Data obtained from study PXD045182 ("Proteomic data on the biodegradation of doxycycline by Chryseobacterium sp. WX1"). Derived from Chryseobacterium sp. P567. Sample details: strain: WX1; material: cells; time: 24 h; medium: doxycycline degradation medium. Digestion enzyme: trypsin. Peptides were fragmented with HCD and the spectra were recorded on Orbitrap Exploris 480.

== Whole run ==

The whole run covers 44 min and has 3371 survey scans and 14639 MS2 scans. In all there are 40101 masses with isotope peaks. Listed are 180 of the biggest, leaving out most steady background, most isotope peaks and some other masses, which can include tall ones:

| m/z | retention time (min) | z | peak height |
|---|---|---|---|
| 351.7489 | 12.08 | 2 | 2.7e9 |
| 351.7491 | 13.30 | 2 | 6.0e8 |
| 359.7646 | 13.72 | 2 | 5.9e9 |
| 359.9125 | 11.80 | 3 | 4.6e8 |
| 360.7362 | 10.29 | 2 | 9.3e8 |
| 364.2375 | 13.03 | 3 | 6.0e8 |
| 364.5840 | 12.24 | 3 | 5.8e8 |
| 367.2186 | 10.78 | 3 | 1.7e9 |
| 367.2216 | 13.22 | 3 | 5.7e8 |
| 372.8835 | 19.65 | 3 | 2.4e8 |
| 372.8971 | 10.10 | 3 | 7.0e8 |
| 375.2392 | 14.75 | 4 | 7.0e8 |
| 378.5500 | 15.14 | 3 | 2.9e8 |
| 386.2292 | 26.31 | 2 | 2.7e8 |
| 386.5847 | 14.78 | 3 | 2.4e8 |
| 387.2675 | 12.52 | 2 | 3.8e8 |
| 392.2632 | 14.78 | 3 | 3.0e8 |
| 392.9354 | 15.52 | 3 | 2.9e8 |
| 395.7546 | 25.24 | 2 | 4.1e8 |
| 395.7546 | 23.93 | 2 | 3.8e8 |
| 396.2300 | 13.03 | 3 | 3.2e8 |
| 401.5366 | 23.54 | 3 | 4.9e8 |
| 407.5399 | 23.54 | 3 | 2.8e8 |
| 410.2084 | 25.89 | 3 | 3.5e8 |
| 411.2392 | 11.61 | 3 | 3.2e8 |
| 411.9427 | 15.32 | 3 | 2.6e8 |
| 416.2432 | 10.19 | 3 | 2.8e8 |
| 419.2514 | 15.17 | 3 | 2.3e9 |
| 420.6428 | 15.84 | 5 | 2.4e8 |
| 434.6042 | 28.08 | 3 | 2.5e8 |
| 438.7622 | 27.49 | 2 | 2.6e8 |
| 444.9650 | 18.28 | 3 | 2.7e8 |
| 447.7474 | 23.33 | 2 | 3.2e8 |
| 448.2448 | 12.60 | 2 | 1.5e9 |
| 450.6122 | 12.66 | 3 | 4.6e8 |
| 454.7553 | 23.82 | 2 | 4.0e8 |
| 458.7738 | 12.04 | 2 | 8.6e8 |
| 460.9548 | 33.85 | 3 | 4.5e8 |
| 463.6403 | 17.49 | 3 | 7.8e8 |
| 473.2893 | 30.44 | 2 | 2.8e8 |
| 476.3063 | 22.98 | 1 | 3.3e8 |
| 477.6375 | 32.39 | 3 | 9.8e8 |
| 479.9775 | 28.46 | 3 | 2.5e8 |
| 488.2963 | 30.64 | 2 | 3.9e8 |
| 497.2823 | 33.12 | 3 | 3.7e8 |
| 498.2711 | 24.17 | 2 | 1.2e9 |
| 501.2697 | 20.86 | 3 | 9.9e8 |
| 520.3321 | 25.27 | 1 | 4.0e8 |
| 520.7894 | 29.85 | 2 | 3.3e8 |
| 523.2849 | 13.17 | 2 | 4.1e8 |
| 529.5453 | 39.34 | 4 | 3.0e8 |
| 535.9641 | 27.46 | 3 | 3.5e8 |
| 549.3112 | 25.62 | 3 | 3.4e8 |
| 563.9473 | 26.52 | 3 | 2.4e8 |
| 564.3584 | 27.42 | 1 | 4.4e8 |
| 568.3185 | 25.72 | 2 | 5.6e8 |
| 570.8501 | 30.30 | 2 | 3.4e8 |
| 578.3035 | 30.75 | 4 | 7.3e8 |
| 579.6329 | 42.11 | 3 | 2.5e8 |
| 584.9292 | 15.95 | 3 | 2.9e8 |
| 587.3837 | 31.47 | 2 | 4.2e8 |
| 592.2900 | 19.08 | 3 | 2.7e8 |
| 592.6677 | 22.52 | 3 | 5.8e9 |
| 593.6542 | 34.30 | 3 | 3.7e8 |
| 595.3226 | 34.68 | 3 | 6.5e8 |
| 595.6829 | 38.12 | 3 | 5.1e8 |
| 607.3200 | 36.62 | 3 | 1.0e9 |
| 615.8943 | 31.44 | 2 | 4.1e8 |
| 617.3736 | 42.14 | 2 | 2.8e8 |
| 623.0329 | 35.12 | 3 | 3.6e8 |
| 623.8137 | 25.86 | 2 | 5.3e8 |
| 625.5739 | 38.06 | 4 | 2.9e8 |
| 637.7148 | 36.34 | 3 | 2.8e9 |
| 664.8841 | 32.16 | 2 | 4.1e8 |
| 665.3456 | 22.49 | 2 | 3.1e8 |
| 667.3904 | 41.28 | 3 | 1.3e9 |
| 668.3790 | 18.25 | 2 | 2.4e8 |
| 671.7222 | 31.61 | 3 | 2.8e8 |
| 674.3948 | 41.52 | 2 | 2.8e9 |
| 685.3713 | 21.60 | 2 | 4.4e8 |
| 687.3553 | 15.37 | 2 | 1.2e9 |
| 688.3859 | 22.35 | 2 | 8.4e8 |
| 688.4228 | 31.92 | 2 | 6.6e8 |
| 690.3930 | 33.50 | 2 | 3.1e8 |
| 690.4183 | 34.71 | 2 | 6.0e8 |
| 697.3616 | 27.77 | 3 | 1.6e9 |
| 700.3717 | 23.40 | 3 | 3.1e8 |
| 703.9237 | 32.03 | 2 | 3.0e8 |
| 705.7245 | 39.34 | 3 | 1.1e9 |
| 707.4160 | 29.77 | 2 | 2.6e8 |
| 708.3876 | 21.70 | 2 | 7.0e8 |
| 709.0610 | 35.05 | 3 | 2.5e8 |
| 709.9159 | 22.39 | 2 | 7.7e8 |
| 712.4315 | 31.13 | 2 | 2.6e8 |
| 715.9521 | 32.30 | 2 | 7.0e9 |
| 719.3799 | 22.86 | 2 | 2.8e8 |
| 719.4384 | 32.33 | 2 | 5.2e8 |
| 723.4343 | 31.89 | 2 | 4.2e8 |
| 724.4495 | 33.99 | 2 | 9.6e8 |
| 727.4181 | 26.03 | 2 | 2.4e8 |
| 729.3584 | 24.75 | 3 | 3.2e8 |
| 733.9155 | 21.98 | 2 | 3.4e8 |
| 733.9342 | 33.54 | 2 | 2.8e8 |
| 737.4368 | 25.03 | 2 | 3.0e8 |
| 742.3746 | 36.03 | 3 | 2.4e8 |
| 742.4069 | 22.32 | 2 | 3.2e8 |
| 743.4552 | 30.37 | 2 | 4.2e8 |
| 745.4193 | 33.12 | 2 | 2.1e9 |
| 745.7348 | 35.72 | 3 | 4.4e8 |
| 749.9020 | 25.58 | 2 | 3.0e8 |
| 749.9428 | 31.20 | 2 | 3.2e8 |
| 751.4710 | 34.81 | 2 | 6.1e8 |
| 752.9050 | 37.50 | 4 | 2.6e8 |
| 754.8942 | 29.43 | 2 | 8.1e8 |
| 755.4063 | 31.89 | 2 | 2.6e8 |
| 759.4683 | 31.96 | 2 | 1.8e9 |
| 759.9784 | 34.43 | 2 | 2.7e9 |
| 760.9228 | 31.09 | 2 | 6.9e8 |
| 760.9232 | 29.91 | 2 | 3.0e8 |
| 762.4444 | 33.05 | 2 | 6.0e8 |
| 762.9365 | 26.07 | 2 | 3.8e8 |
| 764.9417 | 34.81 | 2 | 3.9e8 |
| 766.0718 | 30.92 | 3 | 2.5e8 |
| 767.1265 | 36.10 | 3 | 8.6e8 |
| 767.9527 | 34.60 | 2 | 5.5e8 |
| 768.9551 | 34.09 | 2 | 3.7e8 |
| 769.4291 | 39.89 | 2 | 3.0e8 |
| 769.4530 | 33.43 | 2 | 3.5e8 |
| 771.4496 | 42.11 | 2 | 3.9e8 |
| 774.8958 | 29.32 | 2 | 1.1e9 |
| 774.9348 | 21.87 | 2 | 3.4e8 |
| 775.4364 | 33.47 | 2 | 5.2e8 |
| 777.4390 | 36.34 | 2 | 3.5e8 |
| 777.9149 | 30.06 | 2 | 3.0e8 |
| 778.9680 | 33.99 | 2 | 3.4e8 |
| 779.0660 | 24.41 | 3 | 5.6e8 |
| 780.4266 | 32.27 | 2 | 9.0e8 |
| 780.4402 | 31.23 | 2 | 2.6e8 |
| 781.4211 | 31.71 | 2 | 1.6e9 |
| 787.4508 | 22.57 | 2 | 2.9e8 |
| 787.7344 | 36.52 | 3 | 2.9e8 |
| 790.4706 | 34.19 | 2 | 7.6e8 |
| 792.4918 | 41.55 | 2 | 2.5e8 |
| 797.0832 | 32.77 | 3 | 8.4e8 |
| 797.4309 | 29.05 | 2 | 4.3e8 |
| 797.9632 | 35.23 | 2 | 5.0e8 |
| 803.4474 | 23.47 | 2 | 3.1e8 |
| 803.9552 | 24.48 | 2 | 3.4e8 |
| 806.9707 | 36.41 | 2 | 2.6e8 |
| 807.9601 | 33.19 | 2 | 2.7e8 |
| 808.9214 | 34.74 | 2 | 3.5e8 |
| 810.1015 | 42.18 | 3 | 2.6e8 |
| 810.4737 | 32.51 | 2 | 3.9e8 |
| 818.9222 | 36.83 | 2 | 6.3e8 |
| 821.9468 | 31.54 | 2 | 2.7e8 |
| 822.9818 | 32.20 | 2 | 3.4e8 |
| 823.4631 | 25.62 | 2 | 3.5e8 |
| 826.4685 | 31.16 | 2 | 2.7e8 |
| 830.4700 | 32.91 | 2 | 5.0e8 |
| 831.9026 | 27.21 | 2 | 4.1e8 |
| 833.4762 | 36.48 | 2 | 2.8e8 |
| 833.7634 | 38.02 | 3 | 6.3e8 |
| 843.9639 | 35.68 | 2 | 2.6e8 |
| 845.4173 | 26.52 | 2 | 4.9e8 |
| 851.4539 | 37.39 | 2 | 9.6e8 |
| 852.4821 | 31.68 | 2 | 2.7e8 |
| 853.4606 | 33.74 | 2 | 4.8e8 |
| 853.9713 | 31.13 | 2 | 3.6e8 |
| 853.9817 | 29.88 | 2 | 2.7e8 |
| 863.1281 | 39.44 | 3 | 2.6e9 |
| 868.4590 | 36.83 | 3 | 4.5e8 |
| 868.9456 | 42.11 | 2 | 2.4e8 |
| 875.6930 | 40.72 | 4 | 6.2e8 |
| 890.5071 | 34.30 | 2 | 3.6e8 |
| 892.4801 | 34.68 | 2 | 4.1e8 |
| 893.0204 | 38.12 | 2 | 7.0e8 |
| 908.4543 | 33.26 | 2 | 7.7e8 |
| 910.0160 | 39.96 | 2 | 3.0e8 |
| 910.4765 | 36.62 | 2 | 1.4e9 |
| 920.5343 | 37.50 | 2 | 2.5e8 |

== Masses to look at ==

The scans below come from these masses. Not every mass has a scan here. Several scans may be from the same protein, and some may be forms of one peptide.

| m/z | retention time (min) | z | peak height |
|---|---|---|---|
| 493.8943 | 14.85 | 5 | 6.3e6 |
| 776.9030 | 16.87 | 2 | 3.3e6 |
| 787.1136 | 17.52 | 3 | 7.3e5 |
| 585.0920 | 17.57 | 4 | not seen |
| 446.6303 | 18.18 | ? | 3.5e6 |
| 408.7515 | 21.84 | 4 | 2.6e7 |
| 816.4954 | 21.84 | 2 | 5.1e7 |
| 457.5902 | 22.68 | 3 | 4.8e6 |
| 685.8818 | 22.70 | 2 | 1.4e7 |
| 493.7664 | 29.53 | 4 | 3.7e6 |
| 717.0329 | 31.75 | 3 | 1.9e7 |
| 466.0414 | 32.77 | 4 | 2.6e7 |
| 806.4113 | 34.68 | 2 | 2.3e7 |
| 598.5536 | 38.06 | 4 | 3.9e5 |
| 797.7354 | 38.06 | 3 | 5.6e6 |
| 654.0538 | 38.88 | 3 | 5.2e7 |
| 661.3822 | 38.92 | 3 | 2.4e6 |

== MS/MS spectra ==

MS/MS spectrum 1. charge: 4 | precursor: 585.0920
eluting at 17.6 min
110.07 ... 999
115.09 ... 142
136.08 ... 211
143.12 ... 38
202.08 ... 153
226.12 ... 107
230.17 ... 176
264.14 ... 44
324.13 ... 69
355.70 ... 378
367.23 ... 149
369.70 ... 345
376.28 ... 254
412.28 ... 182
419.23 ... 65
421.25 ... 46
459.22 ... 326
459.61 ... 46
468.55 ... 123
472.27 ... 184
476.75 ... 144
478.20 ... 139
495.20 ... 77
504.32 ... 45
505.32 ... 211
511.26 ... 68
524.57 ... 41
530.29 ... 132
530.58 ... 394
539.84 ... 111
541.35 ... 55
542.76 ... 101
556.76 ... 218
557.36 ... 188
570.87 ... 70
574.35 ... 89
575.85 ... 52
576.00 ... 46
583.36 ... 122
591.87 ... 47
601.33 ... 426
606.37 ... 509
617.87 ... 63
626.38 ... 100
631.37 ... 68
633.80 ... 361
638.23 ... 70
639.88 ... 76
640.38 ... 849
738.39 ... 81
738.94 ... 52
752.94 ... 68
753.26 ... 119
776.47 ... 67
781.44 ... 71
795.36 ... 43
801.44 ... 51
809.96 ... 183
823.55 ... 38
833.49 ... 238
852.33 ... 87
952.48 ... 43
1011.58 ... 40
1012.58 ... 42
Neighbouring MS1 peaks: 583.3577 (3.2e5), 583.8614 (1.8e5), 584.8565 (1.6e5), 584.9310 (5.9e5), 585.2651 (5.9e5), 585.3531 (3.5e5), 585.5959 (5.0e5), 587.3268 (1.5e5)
Best candidate: [+229.1629]-HVK[+229.1629]PSASNPQGGITEK[+229.1629] (99%)
Marked peaks:
| m/z | ion |
|---|---|
| 110.07 | immonium H |
| 226.12 | int(PQ) |
| 230.17 | intact tag |
| 367.23 | b_1 |
| 376.28 | y_1 |
| 412.28 | b_3(2+) |
| 459.61 | b_9(3+) |
| 472.27 | y_7-H2O(2+) |
| 504.32 | b_5(2+) |
| 505.32 | y_2 |
| 539.84 | b_6(2+) |
| 574.35 | b_7-H2O(2+) |
| 583.36 | b_7(2+) |
| 606.37 | y_3 |
| 631.37 | b_8-H2O(2+) |
| 640.38 | b_8(2+) |
| 752.94 | b_10(2+) |
| 776.47 | y_5 |
| 781.44 | b_11(2+) |
| 801.44 | b_12-NH3(2+) |
| 809.96 | b_12(2+) |
| 823.55 | b_3 |
| 833.49 | y_6 |

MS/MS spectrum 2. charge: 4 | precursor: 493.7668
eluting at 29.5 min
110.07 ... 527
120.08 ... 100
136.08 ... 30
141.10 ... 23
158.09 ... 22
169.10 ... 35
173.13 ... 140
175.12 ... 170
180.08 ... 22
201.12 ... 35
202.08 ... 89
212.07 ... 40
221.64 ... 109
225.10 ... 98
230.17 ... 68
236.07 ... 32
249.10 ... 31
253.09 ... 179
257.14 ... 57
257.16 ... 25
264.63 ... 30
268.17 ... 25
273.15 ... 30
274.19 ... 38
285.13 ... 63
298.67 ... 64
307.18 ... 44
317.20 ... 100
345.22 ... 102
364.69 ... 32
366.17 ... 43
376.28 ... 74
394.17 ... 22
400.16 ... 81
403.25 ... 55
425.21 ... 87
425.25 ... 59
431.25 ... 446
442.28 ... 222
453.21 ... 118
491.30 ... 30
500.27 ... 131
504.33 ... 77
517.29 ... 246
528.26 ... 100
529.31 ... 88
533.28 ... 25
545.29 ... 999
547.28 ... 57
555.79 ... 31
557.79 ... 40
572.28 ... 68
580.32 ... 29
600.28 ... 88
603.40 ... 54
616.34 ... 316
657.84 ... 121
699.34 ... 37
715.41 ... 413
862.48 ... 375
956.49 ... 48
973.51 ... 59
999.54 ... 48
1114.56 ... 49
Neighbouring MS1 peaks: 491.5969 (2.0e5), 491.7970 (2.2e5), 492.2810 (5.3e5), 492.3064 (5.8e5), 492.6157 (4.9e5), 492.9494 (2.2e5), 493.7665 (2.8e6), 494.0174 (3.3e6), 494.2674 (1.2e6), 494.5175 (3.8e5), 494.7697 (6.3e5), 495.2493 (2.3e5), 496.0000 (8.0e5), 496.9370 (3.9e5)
Best candidate: [+229.1629]-SNNISIDHFVSSPAVR (99%)
Marked peaks:
| m/z | ion |
|---|---|
| 110.07 | immonium H |
| 120.08 | immonium F |
| 141.10 | int(PA-CO) |
| 158.09 | y_1-NH3 |
| 169.10 | int(PA) |
| 173.13 | int(IS-CO) |
| 175.12 | y_1 |
| 201.12 | int(IS) |
| 221.64 | y_4(2+) |
| 225.10 | int(DH-CO) |
| 230.17 | intact tag |
| 253.09 | int(DH) |
| 257.14 | int(HF-CO) |
| 257.16 | y_2-NH3 |
| 268.17 | int(PAV) |
| 274.19 | y_2 |
| 285.13 | int(HF) |
| 317.20 | b_1 |
| 345.22 | y_3 |
| 366.17 | int(IDH) |
| 400.16 | int(DHF) |
| 403.25 | a_2 |
| 425.25 | y_4-NH3 |
| 431.25 | b_2 |
| 442.28 | y_4 |
| 453.21 | int(SIDH) |
| 500.27 | y_9(2+) |
| 517.29 | a_3 |
| 528.26 | b_3-NH3 |
| 529.31 | y_5 |
| 545.29 | b_3 |
| 547.28 | b_8-NH3(2+) |
| 555.79 | b_8(2+) |
| 557.79 | y_10(2+) |
| 616.34 | y_6 |
| 657.84 | y_12(2+) |
| 715.41 | y_7 |
| 862.48 | y_8 |
| 956.49 | b_7-NH3 |
| 973.51 | b_7 |
| 999.54 | y_9 |
| 1114.56 | y_10 |

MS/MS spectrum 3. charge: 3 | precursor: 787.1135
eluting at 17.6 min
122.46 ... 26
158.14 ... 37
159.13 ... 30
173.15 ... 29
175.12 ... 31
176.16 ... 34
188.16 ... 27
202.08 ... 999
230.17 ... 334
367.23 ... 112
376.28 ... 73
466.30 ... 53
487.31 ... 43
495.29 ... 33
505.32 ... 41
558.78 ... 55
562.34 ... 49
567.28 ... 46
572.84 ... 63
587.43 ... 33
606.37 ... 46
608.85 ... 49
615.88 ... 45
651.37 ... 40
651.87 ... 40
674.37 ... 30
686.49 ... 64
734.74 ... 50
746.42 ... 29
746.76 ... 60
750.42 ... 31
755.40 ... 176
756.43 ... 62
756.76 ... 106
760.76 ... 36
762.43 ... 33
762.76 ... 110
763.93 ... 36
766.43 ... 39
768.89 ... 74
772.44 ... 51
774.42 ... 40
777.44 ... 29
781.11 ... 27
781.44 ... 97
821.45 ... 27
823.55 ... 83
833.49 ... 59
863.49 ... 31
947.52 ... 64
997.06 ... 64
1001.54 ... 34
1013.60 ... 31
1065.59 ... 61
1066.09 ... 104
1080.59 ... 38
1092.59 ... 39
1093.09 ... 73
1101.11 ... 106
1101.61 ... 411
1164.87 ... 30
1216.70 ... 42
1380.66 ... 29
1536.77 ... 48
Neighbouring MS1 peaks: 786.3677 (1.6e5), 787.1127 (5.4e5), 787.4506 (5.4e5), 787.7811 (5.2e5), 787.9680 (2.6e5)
Best candidate: no confident match

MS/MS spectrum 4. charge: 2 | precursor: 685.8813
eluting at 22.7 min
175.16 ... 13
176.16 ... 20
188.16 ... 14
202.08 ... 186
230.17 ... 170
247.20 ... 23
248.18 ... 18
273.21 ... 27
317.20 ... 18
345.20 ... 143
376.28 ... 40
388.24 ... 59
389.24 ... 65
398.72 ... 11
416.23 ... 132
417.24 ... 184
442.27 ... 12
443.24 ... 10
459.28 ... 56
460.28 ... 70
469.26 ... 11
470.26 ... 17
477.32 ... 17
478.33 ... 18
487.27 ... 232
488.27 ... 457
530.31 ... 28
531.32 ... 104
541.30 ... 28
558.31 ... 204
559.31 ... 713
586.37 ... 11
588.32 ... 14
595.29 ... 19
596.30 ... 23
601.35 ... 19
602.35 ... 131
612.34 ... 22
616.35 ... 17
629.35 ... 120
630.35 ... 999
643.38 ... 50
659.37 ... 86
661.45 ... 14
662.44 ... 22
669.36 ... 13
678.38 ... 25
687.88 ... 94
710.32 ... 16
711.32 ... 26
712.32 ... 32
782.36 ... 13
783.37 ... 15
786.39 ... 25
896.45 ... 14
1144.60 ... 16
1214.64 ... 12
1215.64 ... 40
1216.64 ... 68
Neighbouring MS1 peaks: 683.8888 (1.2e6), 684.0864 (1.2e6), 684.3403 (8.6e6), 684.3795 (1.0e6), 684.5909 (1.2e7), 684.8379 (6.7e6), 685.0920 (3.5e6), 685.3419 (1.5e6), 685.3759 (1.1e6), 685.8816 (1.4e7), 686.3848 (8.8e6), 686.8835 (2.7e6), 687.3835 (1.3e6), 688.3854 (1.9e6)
Best candidate: [+229.1629]-SYDDAITK[+229.1629] (90%)
Marked peaks:
| m/z | ion |
|---|---|
| 230.17 | intact tag |
| 317.20 | b_1 |
| 376.28 | y_1 |
| 477.32 | y_2 |
| 595.29 | b_3 |
| 661.45 | y_4 |
| 710.32 | b_4 |

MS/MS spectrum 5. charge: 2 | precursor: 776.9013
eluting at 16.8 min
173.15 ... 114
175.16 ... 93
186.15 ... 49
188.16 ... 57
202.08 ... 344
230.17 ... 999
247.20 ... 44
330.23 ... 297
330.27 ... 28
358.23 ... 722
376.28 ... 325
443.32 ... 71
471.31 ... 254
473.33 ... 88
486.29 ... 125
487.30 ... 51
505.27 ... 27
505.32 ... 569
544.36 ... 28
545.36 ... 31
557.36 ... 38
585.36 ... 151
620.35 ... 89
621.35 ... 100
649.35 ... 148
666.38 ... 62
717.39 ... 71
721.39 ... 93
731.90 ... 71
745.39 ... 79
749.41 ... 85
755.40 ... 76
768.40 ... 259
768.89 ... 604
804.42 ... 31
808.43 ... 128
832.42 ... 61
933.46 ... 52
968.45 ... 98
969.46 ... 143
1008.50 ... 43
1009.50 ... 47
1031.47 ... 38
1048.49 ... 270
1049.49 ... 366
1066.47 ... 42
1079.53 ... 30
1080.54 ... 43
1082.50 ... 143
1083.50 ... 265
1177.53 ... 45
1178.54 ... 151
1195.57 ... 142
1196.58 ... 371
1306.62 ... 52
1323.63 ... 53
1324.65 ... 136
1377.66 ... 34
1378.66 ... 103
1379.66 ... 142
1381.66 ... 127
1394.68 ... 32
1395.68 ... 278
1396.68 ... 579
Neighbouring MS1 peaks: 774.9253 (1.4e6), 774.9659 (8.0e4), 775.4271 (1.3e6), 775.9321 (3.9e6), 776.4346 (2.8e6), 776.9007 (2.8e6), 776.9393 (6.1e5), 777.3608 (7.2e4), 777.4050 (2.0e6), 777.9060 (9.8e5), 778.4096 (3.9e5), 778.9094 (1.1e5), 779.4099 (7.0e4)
Best candidate: [+229.1629]-QLNC[+57.0215]STDEK[+229.1629] (90%)
Marked peaks:
| m/z | ion |
|---|---|
| 230.17 | intact tag |
| 330.23 | a_1 |
| 358.23 | b_1 |
| 376.28 | y_1 |
| 443.32 | a_2 |
| 471.31 | b_2 |
| 505.32 | y_2 |
| 557.36 | a_3 |
| 585.36 | b_3 |
| 620.35 | y_3 |
| 717.39 | a_4 |
| 721.39 | y_4 |
| 745.39 | b_4 |
| 804.42 | a_5 |
| 808.43 | y_5 |
| 832.42 | b_5 |
| 933.46 | b_6 |
| 968.45 | y_6 |
| 1031.47 | b_7-NH3 |
| 1048.49 | b_7 |
| 1082.50 | y_7 |
| 1177.53 | b_8 |
| 1195.57 | y_8 |

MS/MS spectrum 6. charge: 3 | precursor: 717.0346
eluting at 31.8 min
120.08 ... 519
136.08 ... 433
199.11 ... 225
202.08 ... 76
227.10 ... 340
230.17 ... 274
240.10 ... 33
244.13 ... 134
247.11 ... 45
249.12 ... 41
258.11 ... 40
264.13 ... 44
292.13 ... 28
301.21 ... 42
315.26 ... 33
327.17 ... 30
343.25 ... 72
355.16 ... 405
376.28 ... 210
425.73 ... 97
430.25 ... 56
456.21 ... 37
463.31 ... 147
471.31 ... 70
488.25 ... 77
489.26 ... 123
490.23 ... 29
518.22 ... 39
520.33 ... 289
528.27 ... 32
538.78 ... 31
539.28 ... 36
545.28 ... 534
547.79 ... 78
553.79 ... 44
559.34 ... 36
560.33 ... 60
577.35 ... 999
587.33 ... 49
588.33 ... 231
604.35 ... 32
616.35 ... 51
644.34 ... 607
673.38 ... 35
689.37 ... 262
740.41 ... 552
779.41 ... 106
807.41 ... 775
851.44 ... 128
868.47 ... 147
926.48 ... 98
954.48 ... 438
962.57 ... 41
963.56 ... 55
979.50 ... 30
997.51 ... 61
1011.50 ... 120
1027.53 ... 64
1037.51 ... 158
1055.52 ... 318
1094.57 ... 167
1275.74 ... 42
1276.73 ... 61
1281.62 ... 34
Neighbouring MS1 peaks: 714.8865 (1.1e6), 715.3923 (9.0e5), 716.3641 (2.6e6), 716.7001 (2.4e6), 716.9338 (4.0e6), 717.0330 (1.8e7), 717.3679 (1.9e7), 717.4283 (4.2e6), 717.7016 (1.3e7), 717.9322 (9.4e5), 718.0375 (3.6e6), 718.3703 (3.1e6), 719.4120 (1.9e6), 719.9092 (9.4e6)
Best candidate: [+229.1629]-AEDVYFTPEQYGGSK[+229.1629] (99%)
Marked peaks:
| m/z | ion |
|---|---|
| 120.08 | immonium F |
| 136.08 | immonium Y |
| 199.11 | int(TP) |
| 227.10 | int(PE) |
| 230.17 | intact tag |
| 240.10 | int(EQ-H2O) |
| 249.12 | int(FT) |
| 258.11 | int(EQ) |
| 264.13 | int(QY-CO) |
| 292.13 | int(QY) |
| 301.21 | b_1 |
| 355.16 | int(PEQ) |
| 376.28 | y_1 |
| 425.73 | y_6-H2O(2+) |
| 430.25 | b_2 |
| 456.21 | int(TPEQ) |
| 463.31 | y_2 |
| 518.22 | int(PEQY) |
| 520.33 | y_3 |
| 538.78 | y_8-H2O(2+) |
| 539.28 | y_8-NH3(2+) |
| 545.28 | b_3 |
| 547.79 | y_8(2+) |
| 559.34 | y_4-H2O |
| 577.35 | y_4 |
| 616.35 | a_4 |
| 644.34 | b_4 |
| 740.41 | y_5 |
| 779.41 | a_5 |
| 807.41 | b_5 |
| 851.44 | y_6-NH3 |
| 868.47 | y_6 |
| 926.48 | a_6 |
| 954.48 | b_6 |
| 979.50 | y_7-H2O |
| 997.51 | y_7 |
| 1027.53 | a_7 |
| 1037.51 | b_7-H2O |
| 1055.52 | b_7 |
| 1094.57 | y_8 |
| 1281.62 | b_9 |

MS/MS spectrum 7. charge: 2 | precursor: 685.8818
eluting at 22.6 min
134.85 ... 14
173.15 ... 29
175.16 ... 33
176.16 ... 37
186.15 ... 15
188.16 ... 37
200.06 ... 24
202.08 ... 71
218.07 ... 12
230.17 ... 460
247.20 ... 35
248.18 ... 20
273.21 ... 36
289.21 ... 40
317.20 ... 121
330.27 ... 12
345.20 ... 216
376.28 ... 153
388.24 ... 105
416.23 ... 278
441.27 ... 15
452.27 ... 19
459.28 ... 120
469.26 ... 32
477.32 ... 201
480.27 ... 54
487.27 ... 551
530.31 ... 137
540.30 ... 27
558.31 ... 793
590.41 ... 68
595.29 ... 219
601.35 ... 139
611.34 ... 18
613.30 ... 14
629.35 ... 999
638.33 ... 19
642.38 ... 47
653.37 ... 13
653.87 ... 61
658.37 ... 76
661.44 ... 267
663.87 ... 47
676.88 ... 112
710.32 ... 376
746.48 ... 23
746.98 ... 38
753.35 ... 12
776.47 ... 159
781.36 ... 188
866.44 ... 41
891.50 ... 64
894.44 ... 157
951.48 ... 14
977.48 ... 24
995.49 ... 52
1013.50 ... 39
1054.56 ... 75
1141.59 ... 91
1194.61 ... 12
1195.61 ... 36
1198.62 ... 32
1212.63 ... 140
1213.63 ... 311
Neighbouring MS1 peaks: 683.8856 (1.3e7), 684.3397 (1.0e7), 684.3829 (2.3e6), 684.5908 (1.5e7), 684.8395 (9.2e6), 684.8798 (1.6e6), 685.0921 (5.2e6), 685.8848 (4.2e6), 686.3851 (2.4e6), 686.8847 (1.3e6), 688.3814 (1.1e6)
Same precursor as scan 4 and at about the same time. Shared peaks include that scan's b_1, b_3, b_4, y_1, y_2 and y_4.
Best candidate: [+229.1629]-SYDDAITK[+229.1629] (99%)
Marked peaks:
| m/z | ion |
|---|---|
| 230.17 | intact tag |
| 289.21 | a_1 |
| 317.20 | b_1 |
| 376.28 | y_1 |
| 452.27 | a_2 |
| 477.32 | y_2 |
| 480.27 | b_2 |
| 590.41 | y_3 |
| 595.29 | b_3 |
| 661.44 | y_4 |
| 676.88 | precursor-H2O(2+) |
| 710.32 | b_4 |
| 776.47 | y_5 |
| 781.36 | b_5 |
| 866.44 | a_6 |
| 891.50 | y_6 |
| 894.44 | b_6 |
| 977.48 | b_7-H2O |
| 995.49 | b_7 |
| 1054.56 | y_7 |

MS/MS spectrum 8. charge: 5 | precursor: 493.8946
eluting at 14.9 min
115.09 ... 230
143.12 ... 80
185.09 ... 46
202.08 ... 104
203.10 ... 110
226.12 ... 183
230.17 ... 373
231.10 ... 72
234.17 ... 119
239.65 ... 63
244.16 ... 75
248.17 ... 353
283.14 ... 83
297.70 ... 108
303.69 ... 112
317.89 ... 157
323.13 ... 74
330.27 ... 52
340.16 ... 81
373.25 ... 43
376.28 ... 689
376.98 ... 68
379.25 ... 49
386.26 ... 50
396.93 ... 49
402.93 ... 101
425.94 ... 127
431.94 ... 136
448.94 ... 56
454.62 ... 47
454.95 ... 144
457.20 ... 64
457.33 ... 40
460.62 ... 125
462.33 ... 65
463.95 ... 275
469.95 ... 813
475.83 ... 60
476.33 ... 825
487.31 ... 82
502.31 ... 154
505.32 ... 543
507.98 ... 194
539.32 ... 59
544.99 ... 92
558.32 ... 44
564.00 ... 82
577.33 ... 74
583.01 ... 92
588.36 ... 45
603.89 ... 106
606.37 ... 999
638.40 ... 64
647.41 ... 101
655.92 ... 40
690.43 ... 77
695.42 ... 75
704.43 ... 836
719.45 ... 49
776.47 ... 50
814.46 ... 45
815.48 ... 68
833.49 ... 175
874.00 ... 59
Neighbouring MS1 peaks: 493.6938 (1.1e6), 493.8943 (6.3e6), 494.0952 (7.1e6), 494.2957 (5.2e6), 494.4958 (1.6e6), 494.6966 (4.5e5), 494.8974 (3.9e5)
Against scan 1, this peptide measures about 128.10 Da heavier. The peaks in common include scan 1's y_1, y_2, y_3, y_5 and y_6. Moved by the same mass, divided by the ion's charge: that scan's b_3(2+) to 476.33 (b_4(2+) here), b_6(2+) to 603.89 (b_7(2+) here), b_7(2+) to 647.41 (b_8(2+) here), b_8(2+) to 704.43 (b_9(2+) here), b_9(3+) to 502.31 (b_10(3+) here).
Best candidate: [+229.1629]-KHVK[+229.1629]PSASNPQGGITEK[+229.1629] (85%); alternatively K[+229.1629]HVK[+229.1629]PSASNPQGGITEK[+229.1629] (15%)
Too few site-determining ions to place the modification firmly.
Marked peaks for the leading candidate:
| m/z | ion |
|---|---|
| 185.09 | int(PS) |
| 203.10 | int(TE-CO) |
| 226.12 | int(PQ) |
| 230.17 | intact tag |
| 231.10 | int(TE) |
| 239.65 | b_2-NH3(2+) |
| 244.16 | y_2-H2O(2+) |
| 248.17 | b_2(2+) |
| 283.14 | int(PQG) |
| 297.70 | b_3(2+) |
| 303.69 | y_3(2+) |
| 317.89 | b_4(3+) |
| 330.27 | a_1 |
| 340.16 | int(NPQ) |
| 376.28 | y_1 |
| 379.25 | b_6(3+) |
| 402.93 | b_7(3+) |
| 431.94 | b_8(3+) |
| 457.20 | int(PSASN) |
| 457.33 | int(VK[+229.1629]) |
| 469.95 | b_9(3+) |
| 476.33 | b_4(2+) |
| 487.31 | y_2-H2O |
| 502.31 | b_10(3+) |
| 505.32 | y_2 |
| 544.99 | b_11(3+) |
| 564.00 | b_12(3+) |
| 583.01 | b_13(3+) |
| 588.36 | y_3-H2O |
| 603.89 | b_7(2+) |
| 606.37 | y_3 |
| 638.40 | b_8-H2O(2+) |
| 647.41 | b_8(2+) |
| 695.42 | b_9-H2O(2+) |
| 704.43 | b_9(2+) |
| 719.45 | y_4 |
| 776.47 | y_5 |
| 815.48 | y_6-H2O |
| 833.49 | y_6 |
| 874.00 | b_13(2+) |

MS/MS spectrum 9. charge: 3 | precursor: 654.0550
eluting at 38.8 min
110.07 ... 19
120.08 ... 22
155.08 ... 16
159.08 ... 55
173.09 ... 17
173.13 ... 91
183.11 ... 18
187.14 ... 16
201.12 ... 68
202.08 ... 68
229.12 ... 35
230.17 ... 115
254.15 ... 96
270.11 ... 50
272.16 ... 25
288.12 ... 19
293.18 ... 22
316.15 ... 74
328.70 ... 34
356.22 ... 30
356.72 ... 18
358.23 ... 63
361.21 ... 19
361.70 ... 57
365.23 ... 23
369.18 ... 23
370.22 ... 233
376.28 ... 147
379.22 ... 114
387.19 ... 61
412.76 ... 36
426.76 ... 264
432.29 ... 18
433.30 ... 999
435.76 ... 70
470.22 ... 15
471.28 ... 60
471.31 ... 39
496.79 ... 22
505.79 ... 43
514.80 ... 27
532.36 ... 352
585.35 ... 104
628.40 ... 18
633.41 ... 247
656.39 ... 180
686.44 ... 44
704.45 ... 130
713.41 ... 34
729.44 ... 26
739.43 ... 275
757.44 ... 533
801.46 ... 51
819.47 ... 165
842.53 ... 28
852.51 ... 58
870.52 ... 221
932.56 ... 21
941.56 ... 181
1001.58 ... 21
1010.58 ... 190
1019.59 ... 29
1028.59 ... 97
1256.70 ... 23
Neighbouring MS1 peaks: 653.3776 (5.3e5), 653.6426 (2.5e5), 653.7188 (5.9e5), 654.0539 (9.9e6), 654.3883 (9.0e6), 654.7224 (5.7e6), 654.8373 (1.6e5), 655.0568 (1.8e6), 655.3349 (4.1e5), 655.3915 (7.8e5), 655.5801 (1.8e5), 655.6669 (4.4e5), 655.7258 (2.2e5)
Best candidate: [+229.1629]-QLNATIASLDATVGK[+229.1629] (99%)
Marked peaks:
| m/z | ion |
|---|---|
| 155.08 | int(AT-H2O) |
| 159.08 | int(AS) |
| 173.09 | int(AT) |
| 173.13 | int(SL-CO) |
| 183.11 | int(SL-H2O) |
| 201.12 | int(SL) |
| 229.12 | int(LD) |
| 230.17 | intact tag |
| 254.15 | int(IAS-H2O) |
| 270.11 | int(DAT-H2O) |
| 272.16 | int(IAS) |
| 288.12 | int(DAT) |
| 316.15 | int(SLD) |
| 358.23 | b_1 |
| 376.28 | y_1 |
| 387.19 | int(ASLD) |
| 433.30 | y_2 |
| 471.31 | b_2 |
| 532.36 | y_3 |
| 585.35 | b_3 |
| 628.40 | a_4 |
| 633.41 | y_4 |
| 656.39 | b_4 |
| 686.44 | y_5-H2O |
| 704.45 | y_5 |
| 729.44 | a_5 |
| 739.43 | b_5-H2O |
| 757.44 | b_5 |
| 801.46 | y_6-H2O |
| 819.47 | y_6 |
| 842.53 | a_6 |
| 852.51 | b_6-H2O |
| 870.52 | b_6 |
| 932.56 | y_7 |
| 941.56 | b_7 |
| 1001.58 | y_8-H2O |
| 1010.58 | b_8-H2O |
| 1019.59 | y_8 |
| 1028.59 | b_8 |
| 1256.70 | b_10 |

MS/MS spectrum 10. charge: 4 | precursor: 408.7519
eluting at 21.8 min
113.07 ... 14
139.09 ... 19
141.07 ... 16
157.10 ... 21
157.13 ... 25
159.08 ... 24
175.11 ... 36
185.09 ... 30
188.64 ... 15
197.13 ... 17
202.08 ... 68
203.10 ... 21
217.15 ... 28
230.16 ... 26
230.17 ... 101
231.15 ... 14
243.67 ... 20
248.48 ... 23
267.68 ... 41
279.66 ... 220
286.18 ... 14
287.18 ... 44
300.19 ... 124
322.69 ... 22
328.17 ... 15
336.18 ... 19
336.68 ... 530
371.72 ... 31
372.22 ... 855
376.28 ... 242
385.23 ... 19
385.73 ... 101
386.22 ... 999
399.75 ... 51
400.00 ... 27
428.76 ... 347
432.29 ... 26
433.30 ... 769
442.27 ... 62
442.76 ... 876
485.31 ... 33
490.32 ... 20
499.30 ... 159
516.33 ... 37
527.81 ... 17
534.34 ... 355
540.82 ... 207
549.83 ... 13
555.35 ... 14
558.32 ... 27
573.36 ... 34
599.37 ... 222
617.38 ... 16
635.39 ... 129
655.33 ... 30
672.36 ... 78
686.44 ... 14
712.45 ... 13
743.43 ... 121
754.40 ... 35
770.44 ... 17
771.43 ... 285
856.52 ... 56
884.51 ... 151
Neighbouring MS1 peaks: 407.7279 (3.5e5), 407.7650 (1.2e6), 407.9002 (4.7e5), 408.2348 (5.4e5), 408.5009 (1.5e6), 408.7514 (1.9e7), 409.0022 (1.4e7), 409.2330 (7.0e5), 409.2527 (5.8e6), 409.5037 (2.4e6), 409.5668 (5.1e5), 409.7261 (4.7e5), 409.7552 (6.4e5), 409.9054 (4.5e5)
Best candidate: [+229.1629]-RGDNVIITTGK[+229.1629] (99%)
Marked peaks:
| m/z | ion |
|---|---|
| 141.07 | int(TG-H2O) |
| 159.08 | int(TG) |
| 175.11 | int(TT-CO) |
| 185.09 | int(TT-H2O) |
| 188.64 | y_1(2+) |
| 203.10 | int(TT) |
| 217.15 | y_2(2+) |
| 230.17 | intact tag |
| 267.68 | y_3(2+) |
| 279.66 | b_3(2+) |
| 328.17 | b_4-NH3(2+) |
| 336.68 | b_4(2+) |
| 376.28 | y_1 |
| 386.22 | b_5(2+) |
| 433.30 | y_2 |
| 442.76 | b_6(2+) |
| 499.30 | b_7(2+) |
| 516.33 | y_3-H2O |
| 534.34 | y_3 |
| 540.82 | b_8-H2O(2+) |
| 549.83 | b_8(2+) |
| 558.32 | b_3 |
| 617.38 | y_4-H2O |
| 635.39 | y_4 |
| 655.33 | b_4-NH3 |
| 672.36 | b_4 |
| 743.43 | a_5 |
| 754.40 | b_5-NH3 |
| 771.43 | b_5 |
| 856.52 | a_6 |
| 884.51 | b_6 |

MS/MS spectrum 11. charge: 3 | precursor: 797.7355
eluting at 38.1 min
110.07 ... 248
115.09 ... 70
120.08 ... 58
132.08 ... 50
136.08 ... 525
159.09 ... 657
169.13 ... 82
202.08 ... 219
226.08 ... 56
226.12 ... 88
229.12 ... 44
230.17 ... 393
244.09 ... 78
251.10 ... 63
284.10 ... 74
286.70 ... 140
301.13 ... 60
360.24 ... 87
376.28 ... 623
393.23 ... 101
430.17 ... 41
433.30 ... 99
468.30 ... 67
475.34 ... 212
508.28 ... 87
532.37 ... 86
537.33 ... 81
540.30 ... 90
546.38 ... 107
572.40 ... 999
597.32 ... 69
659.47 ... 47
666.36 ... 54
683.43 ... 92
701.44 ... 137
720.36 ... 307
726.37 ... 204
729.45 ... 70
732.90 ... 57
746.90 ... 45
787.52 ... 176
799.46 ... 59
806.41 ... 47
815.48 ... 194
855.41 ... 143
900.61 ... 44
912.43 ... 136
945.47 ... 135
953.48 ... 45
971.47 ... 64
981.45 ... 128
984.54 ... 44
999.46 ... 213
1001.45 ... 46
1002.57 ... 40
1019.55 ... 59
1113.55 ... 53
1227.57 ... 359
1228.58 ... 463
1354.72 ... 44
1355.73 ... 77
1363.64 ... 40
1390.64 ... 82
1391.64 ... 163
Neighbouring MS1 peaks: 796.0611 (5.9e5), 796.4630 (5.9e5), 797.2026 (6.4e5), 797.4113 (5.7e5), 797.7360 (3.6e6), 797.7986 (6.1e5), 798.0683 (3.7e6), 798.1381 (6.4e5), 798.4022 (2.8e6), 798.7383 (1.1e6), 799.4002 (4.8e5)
Best candidate: [+229.1629]-YFGEEGSIDYWNEPVK[+229.1629] (99%)
Marked peaks:
| m/z | ion |
|---|---|
| 120.08 | immonium F |
| 136.08 | immonium Y |
| 159.09 | immonium W |
| 226.08 | int(NE-H2O) |
| 229.12 | int(ID) |
| 230.17 | intact tag |
| 244.09 | int(NE) |
| 286.70 | y_3(2+) |
| 301.13 | int(WN) |
| 376.28 | y_1 |
| 393.23 | b_1 |
| 430.17 | int(WNE) |
| 475.34 | y_2 |
| 540.30 | b_2 |
| 572.40 | y_3 |
| 597.32 | b_3 |
| 683.43 | y_4-H2O |
| 701.44 | y_4 |
| 726.37 | b_4 |
| 815.48 | y_5 |
| 855.41 | b_5 |
| 912.43 | b_6 |
| 971.47 | a_7 |
| 981.45 | b_7-H2O |
| 984.54 | y_6-NH3 |
| 999.46 | b_7 |
| 1227.57 | b_9 |
| 1228.58 | b_9+i |
| 1390.64 | b_10 |

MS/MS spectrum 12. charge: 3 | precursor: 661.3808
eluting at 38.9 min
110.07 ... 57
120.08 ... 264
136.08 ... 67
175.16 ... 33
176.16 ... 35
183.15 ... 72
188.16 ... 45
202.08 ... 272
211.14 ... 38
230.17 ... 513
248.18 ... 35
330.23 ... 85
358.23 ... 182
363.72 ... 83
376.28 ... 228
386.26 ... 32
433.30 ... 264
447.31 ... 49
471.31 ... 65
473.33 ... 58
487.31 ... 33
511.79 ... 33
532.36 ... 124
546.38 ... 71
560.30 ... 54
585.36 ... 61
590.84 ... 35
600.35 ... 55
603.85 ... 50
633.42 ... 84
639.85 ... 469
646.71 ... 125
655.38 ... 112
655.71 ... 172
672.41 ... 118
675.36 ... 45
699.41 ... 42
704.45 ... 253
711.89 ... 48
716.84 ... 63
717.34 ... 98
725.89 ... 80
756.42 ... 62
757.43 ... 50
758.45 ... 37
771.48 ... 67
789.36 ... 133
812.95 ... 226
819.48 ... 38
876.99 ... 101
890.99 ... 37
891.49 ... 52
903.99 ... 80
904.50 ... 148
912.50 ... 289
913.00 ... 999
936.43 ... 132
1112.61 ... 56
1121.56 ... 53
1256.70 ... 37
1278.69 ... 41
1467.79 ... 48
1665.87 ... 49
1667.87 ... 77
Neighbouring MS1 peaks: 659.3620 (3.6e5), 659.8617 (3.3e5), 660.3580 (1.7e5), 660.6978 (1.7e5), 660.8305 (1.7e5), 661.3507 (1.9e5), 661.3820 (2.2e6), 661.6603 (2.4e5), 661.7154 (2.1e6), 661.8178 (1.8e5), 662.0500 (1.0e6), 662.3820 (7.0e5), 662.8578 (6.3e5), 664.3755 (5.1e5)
Against scan 9, the neutral mass is about 21.98 Da heavier. Shared peaks include scan 9's b_2, b_3, b_5, y_1, y_2, y_3, y_4 and y_5. Shifted by that mass: scan 9's b_10 to 1278.69.
Best candidate: [+229.1629]-QLNATIASLDATVGK[+229.1629] + a sodium ion in place of a proton (+21.982 Da) (site open) (90%)
Marked peaks:
| m/z | ion |
|---|---|
| 230.17 | intact tag |
| 330.23 | a_1 |
| 358.23 | b_1 |
| 376.28 | y_1 |
| 433.30 | y_2 |
| 471.31 | b_2 |
| 532.36 | y_3 |
| 585.36 | b_3 |
| 633.42 | y_4 |
| 655.38 | precursor-H2O(3+) |
| 655.71 | precursor-NH3(3+) |
| 704.45 | y_5 |
| 756.42 | y_13(2+) |
| 757.43 | b_5 |
| 812.95 | y_14(2+) |
| 1112.61 | y_9 |
| 1278.69 | b_10 |

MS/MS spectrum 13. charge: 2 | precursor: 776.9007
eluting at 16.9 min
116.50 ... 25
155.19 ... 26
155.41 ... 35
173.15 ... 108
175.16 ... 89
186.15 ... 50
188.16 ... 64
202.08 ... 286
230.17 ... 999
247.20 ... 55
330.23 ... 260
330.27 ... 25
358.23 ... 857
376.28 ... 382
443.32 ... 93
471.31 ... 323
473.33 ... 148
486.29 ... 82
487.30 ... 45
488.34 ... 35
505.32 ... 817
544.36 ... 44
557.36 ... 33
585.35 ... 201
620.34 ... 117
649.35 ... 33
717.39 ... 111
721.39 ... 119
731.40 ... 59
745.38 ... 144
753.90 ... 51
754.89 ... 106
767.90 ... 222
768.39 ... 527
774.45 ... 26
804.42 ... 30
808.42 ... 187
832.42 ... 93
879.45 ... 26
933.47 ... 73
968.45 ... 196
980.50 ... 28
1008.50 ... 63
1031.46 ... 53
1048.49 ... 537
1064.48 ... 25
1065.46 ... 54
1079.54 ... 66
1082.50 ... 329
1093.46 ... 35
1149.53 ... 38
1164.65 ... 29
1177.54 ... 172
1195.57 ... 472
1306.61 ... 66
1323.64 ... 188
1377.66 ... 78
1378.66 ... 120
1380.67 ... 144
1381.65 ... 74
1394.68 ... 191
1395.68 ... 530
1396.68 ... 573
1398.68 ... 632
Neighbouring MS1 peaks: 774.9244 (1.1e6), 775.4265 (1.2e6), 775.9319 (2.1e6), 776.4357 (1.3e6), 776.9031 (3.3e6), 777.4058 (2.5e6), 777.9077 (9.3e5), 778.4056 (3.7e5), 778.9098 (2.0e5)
Same precursor as scan 5 and at about the same time. Shared peaks include that scan's y_1, y_2, y_3, y_4, y_5, y_6, y_7 and y_8.
Best candidate: [+229.1629]-QLNC[+57.0215]STDEK[+229.1629] (90%)
Marked peaks:
| m/z | ion |
|---|---|
| 230.17 | intact tag |
| 330.23 | a_1 |
| 358.23 | b_1 |
| 376.28 | y_1 |
| 443.32 | a_2 |
| 471.31 | b_2 |
| 487.30 | y_2-H2O |
| 505.32 | y_2 |
| 557.36 | a_3 |
| 585.35 | b_3 |
| 620.34 | y_3 |
| 717.39 | a_4 |
| 721.39 | y_4 |
| 745.38 | b_4 |
| 767.90 | precursor-H2O(2+) |
| 768.39 | precursor-NH3(2+) |
| 804.42 | a_5 |
| 808.42 | y_5 |
| 832.42 | b_5 |
| 933.47 | b_6 |
| 968.45 | y_6 |
| 1031.46 | b_7-NH3 |
| 1048.49 | b_7 |
| 1064.48 | y_7-H2O |
| 1082.50 | y_7 |
| 1149.53 | a_8 |
| 1177.54 | b_8 |
| 1195.57 | y_8 |

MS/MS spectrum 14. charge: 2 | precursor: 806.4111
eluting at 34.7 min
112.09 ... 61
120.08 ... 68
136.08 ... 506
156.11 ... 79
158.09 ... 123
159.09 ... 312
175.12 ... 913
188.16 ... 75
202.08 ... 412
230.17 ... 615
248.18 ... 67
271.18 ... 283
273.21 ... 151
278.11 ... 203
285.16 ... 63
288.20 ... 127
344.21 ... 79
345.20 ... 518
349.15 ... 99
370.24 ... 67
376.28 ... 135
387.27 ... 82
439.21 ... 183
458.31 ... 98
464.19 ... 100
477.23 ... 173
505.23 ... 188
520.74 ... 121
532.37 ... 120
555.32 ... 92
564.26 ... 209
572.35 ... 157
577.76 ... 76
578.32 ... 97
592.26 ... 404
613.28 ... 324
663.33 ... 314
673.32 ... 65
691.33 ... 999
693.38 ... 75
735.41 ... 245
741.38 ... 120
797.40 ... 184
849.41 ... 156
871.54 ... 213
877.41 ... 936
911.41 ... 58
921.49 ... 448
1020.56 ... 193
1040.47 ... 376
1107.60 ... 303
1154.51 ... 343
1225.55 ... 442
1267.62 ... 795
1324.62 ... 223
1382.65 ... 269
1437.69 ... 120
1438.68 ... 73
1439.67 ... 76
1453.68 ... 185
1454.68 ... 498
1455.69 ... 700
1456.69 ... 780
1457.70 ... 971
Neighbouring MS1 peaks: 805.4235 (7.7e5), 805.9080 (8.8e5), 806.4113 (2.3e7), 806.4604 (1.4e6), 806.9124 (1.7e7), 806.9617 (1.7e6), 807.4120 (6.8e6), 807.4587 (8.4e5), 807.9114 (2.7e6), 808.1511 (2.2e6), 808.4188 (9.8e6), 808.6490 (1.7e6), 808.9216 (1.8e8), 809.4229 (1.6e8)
Best candidate: [+229.1629]-DC[+57.0215]SVWYNAVIR (99%)
Marked peaks:
| m/z | ion |
|---|---|
| 112.09 | immonium R-NH3 |
| 136.08 | immonium Y |
| 158.09 | y_1-NH3 |
| 159.09 | immonium W |
| 175.12 | y_1 |
| 230.17 | intact tag |
| 271.18 | y_2-NH3 |
| 278.11 | int(YN) |
| 285.16 | int(NAV) |
| 288.20 | y_2 |
| 345.20 | b_1 |
| 349.15 | int(YNA) |
| 370.24 | y_3-NH3 |
| 387.27 | y_3 |
| 458.31 | y_4 |
| 464.19 | int(WYN) |
| 477.23 | a_2 |
| 505.23 | b_2 |
| 555.32 | y_5-NH3 |
| 564.26 | a_3 |
| 572.35 | y_5 |
| 592.26 | b_3 |
| 663.33 | a_4 |
| 673.32 | b_4-H2O |
| 691.33 | b_4 |
| 735.41 | y_6 |
| 797.40 | precursor-H2O(2+) |
| 849.41 | a_5 |
| 877.41 | b_5 |
| 921.49 | y_7 |
| 1020.56 | y_8 |
| 1040.47 | b_6 |
| 1107.60 | y_9 |
| 1154.51 | b_7 |
| 1225.55 | b_8 |
| 1267.62 | y_10 |
| 1324.62 | b_9 |
| 1437.69 | b_10 |

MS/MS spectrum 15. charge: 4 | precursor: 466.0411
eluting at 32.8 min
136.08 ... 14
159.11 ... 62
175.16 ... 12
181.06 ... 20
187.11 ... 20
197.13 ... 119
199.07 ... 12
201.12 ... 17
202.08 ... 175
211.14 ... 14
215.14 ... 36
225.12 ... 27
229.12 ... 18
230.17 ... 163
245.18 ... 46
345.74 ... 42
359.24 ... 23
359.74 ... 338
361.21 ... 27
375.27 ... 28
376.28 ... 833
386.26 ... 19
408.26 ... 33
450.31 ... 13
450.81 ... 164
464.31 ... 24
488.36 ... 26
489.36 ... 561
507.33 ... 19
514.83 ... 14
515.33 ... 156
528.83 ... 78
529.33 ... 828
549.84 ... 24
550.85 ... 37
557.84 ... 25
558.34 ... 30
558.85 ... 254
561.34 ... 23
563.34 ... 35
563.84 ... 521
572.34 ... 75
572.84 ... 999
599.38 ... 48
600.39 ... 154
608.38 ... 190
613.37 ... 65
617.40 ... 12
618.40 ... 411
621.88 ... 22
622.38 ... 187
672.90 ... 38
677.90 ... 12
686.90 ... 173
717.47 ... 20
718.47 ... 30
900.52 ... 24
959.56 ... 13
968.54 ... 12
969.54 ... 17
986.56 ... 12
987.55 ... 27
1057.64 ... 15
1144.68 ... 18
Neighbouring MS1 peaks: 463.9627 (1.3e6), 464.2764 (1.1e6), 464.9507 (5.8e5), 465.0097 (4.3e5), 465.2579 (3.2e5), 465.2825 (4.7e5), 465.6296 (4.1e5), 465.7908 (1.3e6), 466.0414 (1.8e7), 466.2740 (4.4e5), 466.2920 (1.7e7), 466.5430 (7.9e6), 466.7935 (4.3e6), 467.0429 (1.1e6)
Best candidate: [+229.1629]-MK[+229.1629]PLESVELK[+229.1629] (99%)
Marked peaks:
| m/z | ion |
|---|---|
| 159.11 | int(SV-CO) |
| 187.11 | int(SV) |
| 201.12 | int(VE-CO) |
| 211.14 | int(PL) |
| 229.12 | int(VE) |
| 230.17 | intact tag |
| 245.18 | y_2(2+) |
| 359.24 | y_4(2+) |
| 359.74 | b_2(2+) |
| 361.21 | b_1 |
| 376.28 | y_1 |
| 408.26 | b_3(2+) |
| 489.36 | y_2 |
| 529.33 | b_5(2+) |
| 563.34 | y_8-H2O(2+) |
| 563.84 | b_6-H2O(2+) |
| 572.34 | y_8(2+) |
| 572.84 | b_6(2+) |
| 600.39 | y_3-H2O |
| 613.37 | b_7-H2O(2+) |
| 618.40 | y_3 |
| 622.38 | b_7(2+) |
| 677.90 | b_8-H2O(2+) |
| 686.90 | b_8(2+) |
| 717.47 | y_4 |
| 718.47 | b_2 |
| 1057.64 | b_5 |
| 1144.68 | b_6 |

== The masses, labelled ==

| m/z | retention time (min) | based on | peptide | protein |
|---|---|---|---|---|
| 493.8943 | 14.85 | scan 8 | [+229.1629]-KHVK[+229.1629]PSASNPQGGITEK[+229.1629] (site uncertain) | rplX |
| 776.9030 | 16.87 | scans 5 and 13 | [+229.1629]-QLNC[+57.0215]STDEK[+229.1629] | Phosphohistidine phosphatase (A0A411DPG1) |
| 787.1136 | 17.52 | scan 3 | unknown | - |
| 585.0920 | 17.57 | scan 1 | [+229.1629]-HVK[+229.1629]PSASNPQGGITEK[+229.1629] | rplX |
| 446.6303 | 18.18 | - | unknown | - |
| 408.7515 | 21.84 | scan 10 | [+229.1629]-RGDNVIITTGK[+229.1629] | rplX |
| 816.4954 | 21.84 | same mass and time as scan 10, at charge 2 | [+229.1629]-RGDNVIITTGK[+229.1629] | rplX |
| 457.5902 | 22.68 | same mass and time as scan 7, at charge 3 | [+229.1629]-SYDDAITK[+229.1629] | OmpA family protein (A0AAD0YV31) |
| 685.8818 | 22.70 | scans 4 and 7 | [+229.1629]-SYDDAITK[+229.1629] | OmpA family protein (A0AAD0YV31) |
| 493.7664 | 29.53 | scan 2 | [+229.1629]-SNNISIDHFVSSPAVR | Phosphohistidine phosphatase (A0A411DPG1) |
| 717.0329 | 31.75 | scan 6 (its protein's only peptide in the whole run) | [+229.1629]-AEDVYFTPEQYGGSK[+229.1629] | Tetratricopeptide repeat protein (A0A411DS51) (rests on one peptide) |
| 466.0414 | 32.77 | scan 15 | [+229.1629]-MK[+229.1629]PLESVELK[+229.1629] | Acyl-CoA thioesterase (A0A411DNX0) |
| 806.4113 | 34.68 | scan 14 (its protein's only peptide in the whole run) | [+229.1629]-DC[+57.0215]SVWYNAVIR | Gamma carbonic anhydrase family protein (A0A1Z3W4E7) (rests on one peptide) |
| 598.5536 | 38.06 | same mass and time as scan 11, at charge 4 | [+229.1629]-YFGEEGSIDYWNEPVK[+229.1629] | OmpA family protein (A0AAD0YV31) |
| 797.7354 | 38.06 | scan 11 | [+229.1629]-YFGEEGSIDYWNEPVK[+229.1629] | OmpA family protein (A0AAD0YV31) |
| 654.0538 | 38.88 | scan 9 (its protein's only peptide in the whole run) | [+229.1629]-QLNATIASLDATVGK[+229.1629] | MCE family protein (A0A411DP20) (rests on one peptide) |
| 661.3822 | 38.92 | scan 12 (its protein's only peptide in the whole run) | [+229.1629]-QLNATIASLDATVGK[+229.1629] plus a sodium ion in place of a proton (+21.982 Da), site not determined | MCE family protein (A0A411DP20) (rests on one peptide) |

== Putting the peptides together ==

- Scans 1, 8 and 10: 3 peptides of Large ribosomal subunit protein uL24 (rplX, A0A411DNG5, Chryseobacterium indologenes). These scans cover residues 8-18 and 51-67 of its 108 residues.
- Scans 2, 5 and 13: 2 peptides of Phosphohistidine phosphatase (EU348_14085, A0A411DPG1, Chryseobacterium indologenes). These scans cover residues 42-57 and 70-78 of its 158 residues.
- Scans 4, 7 and 11: 2 peptides of OmpA family protein (EG352_08080, A0AAD0YV31, Chryseobacterium indologenes). These scans cover residues 125-132 and 157-172 of its 334 residues.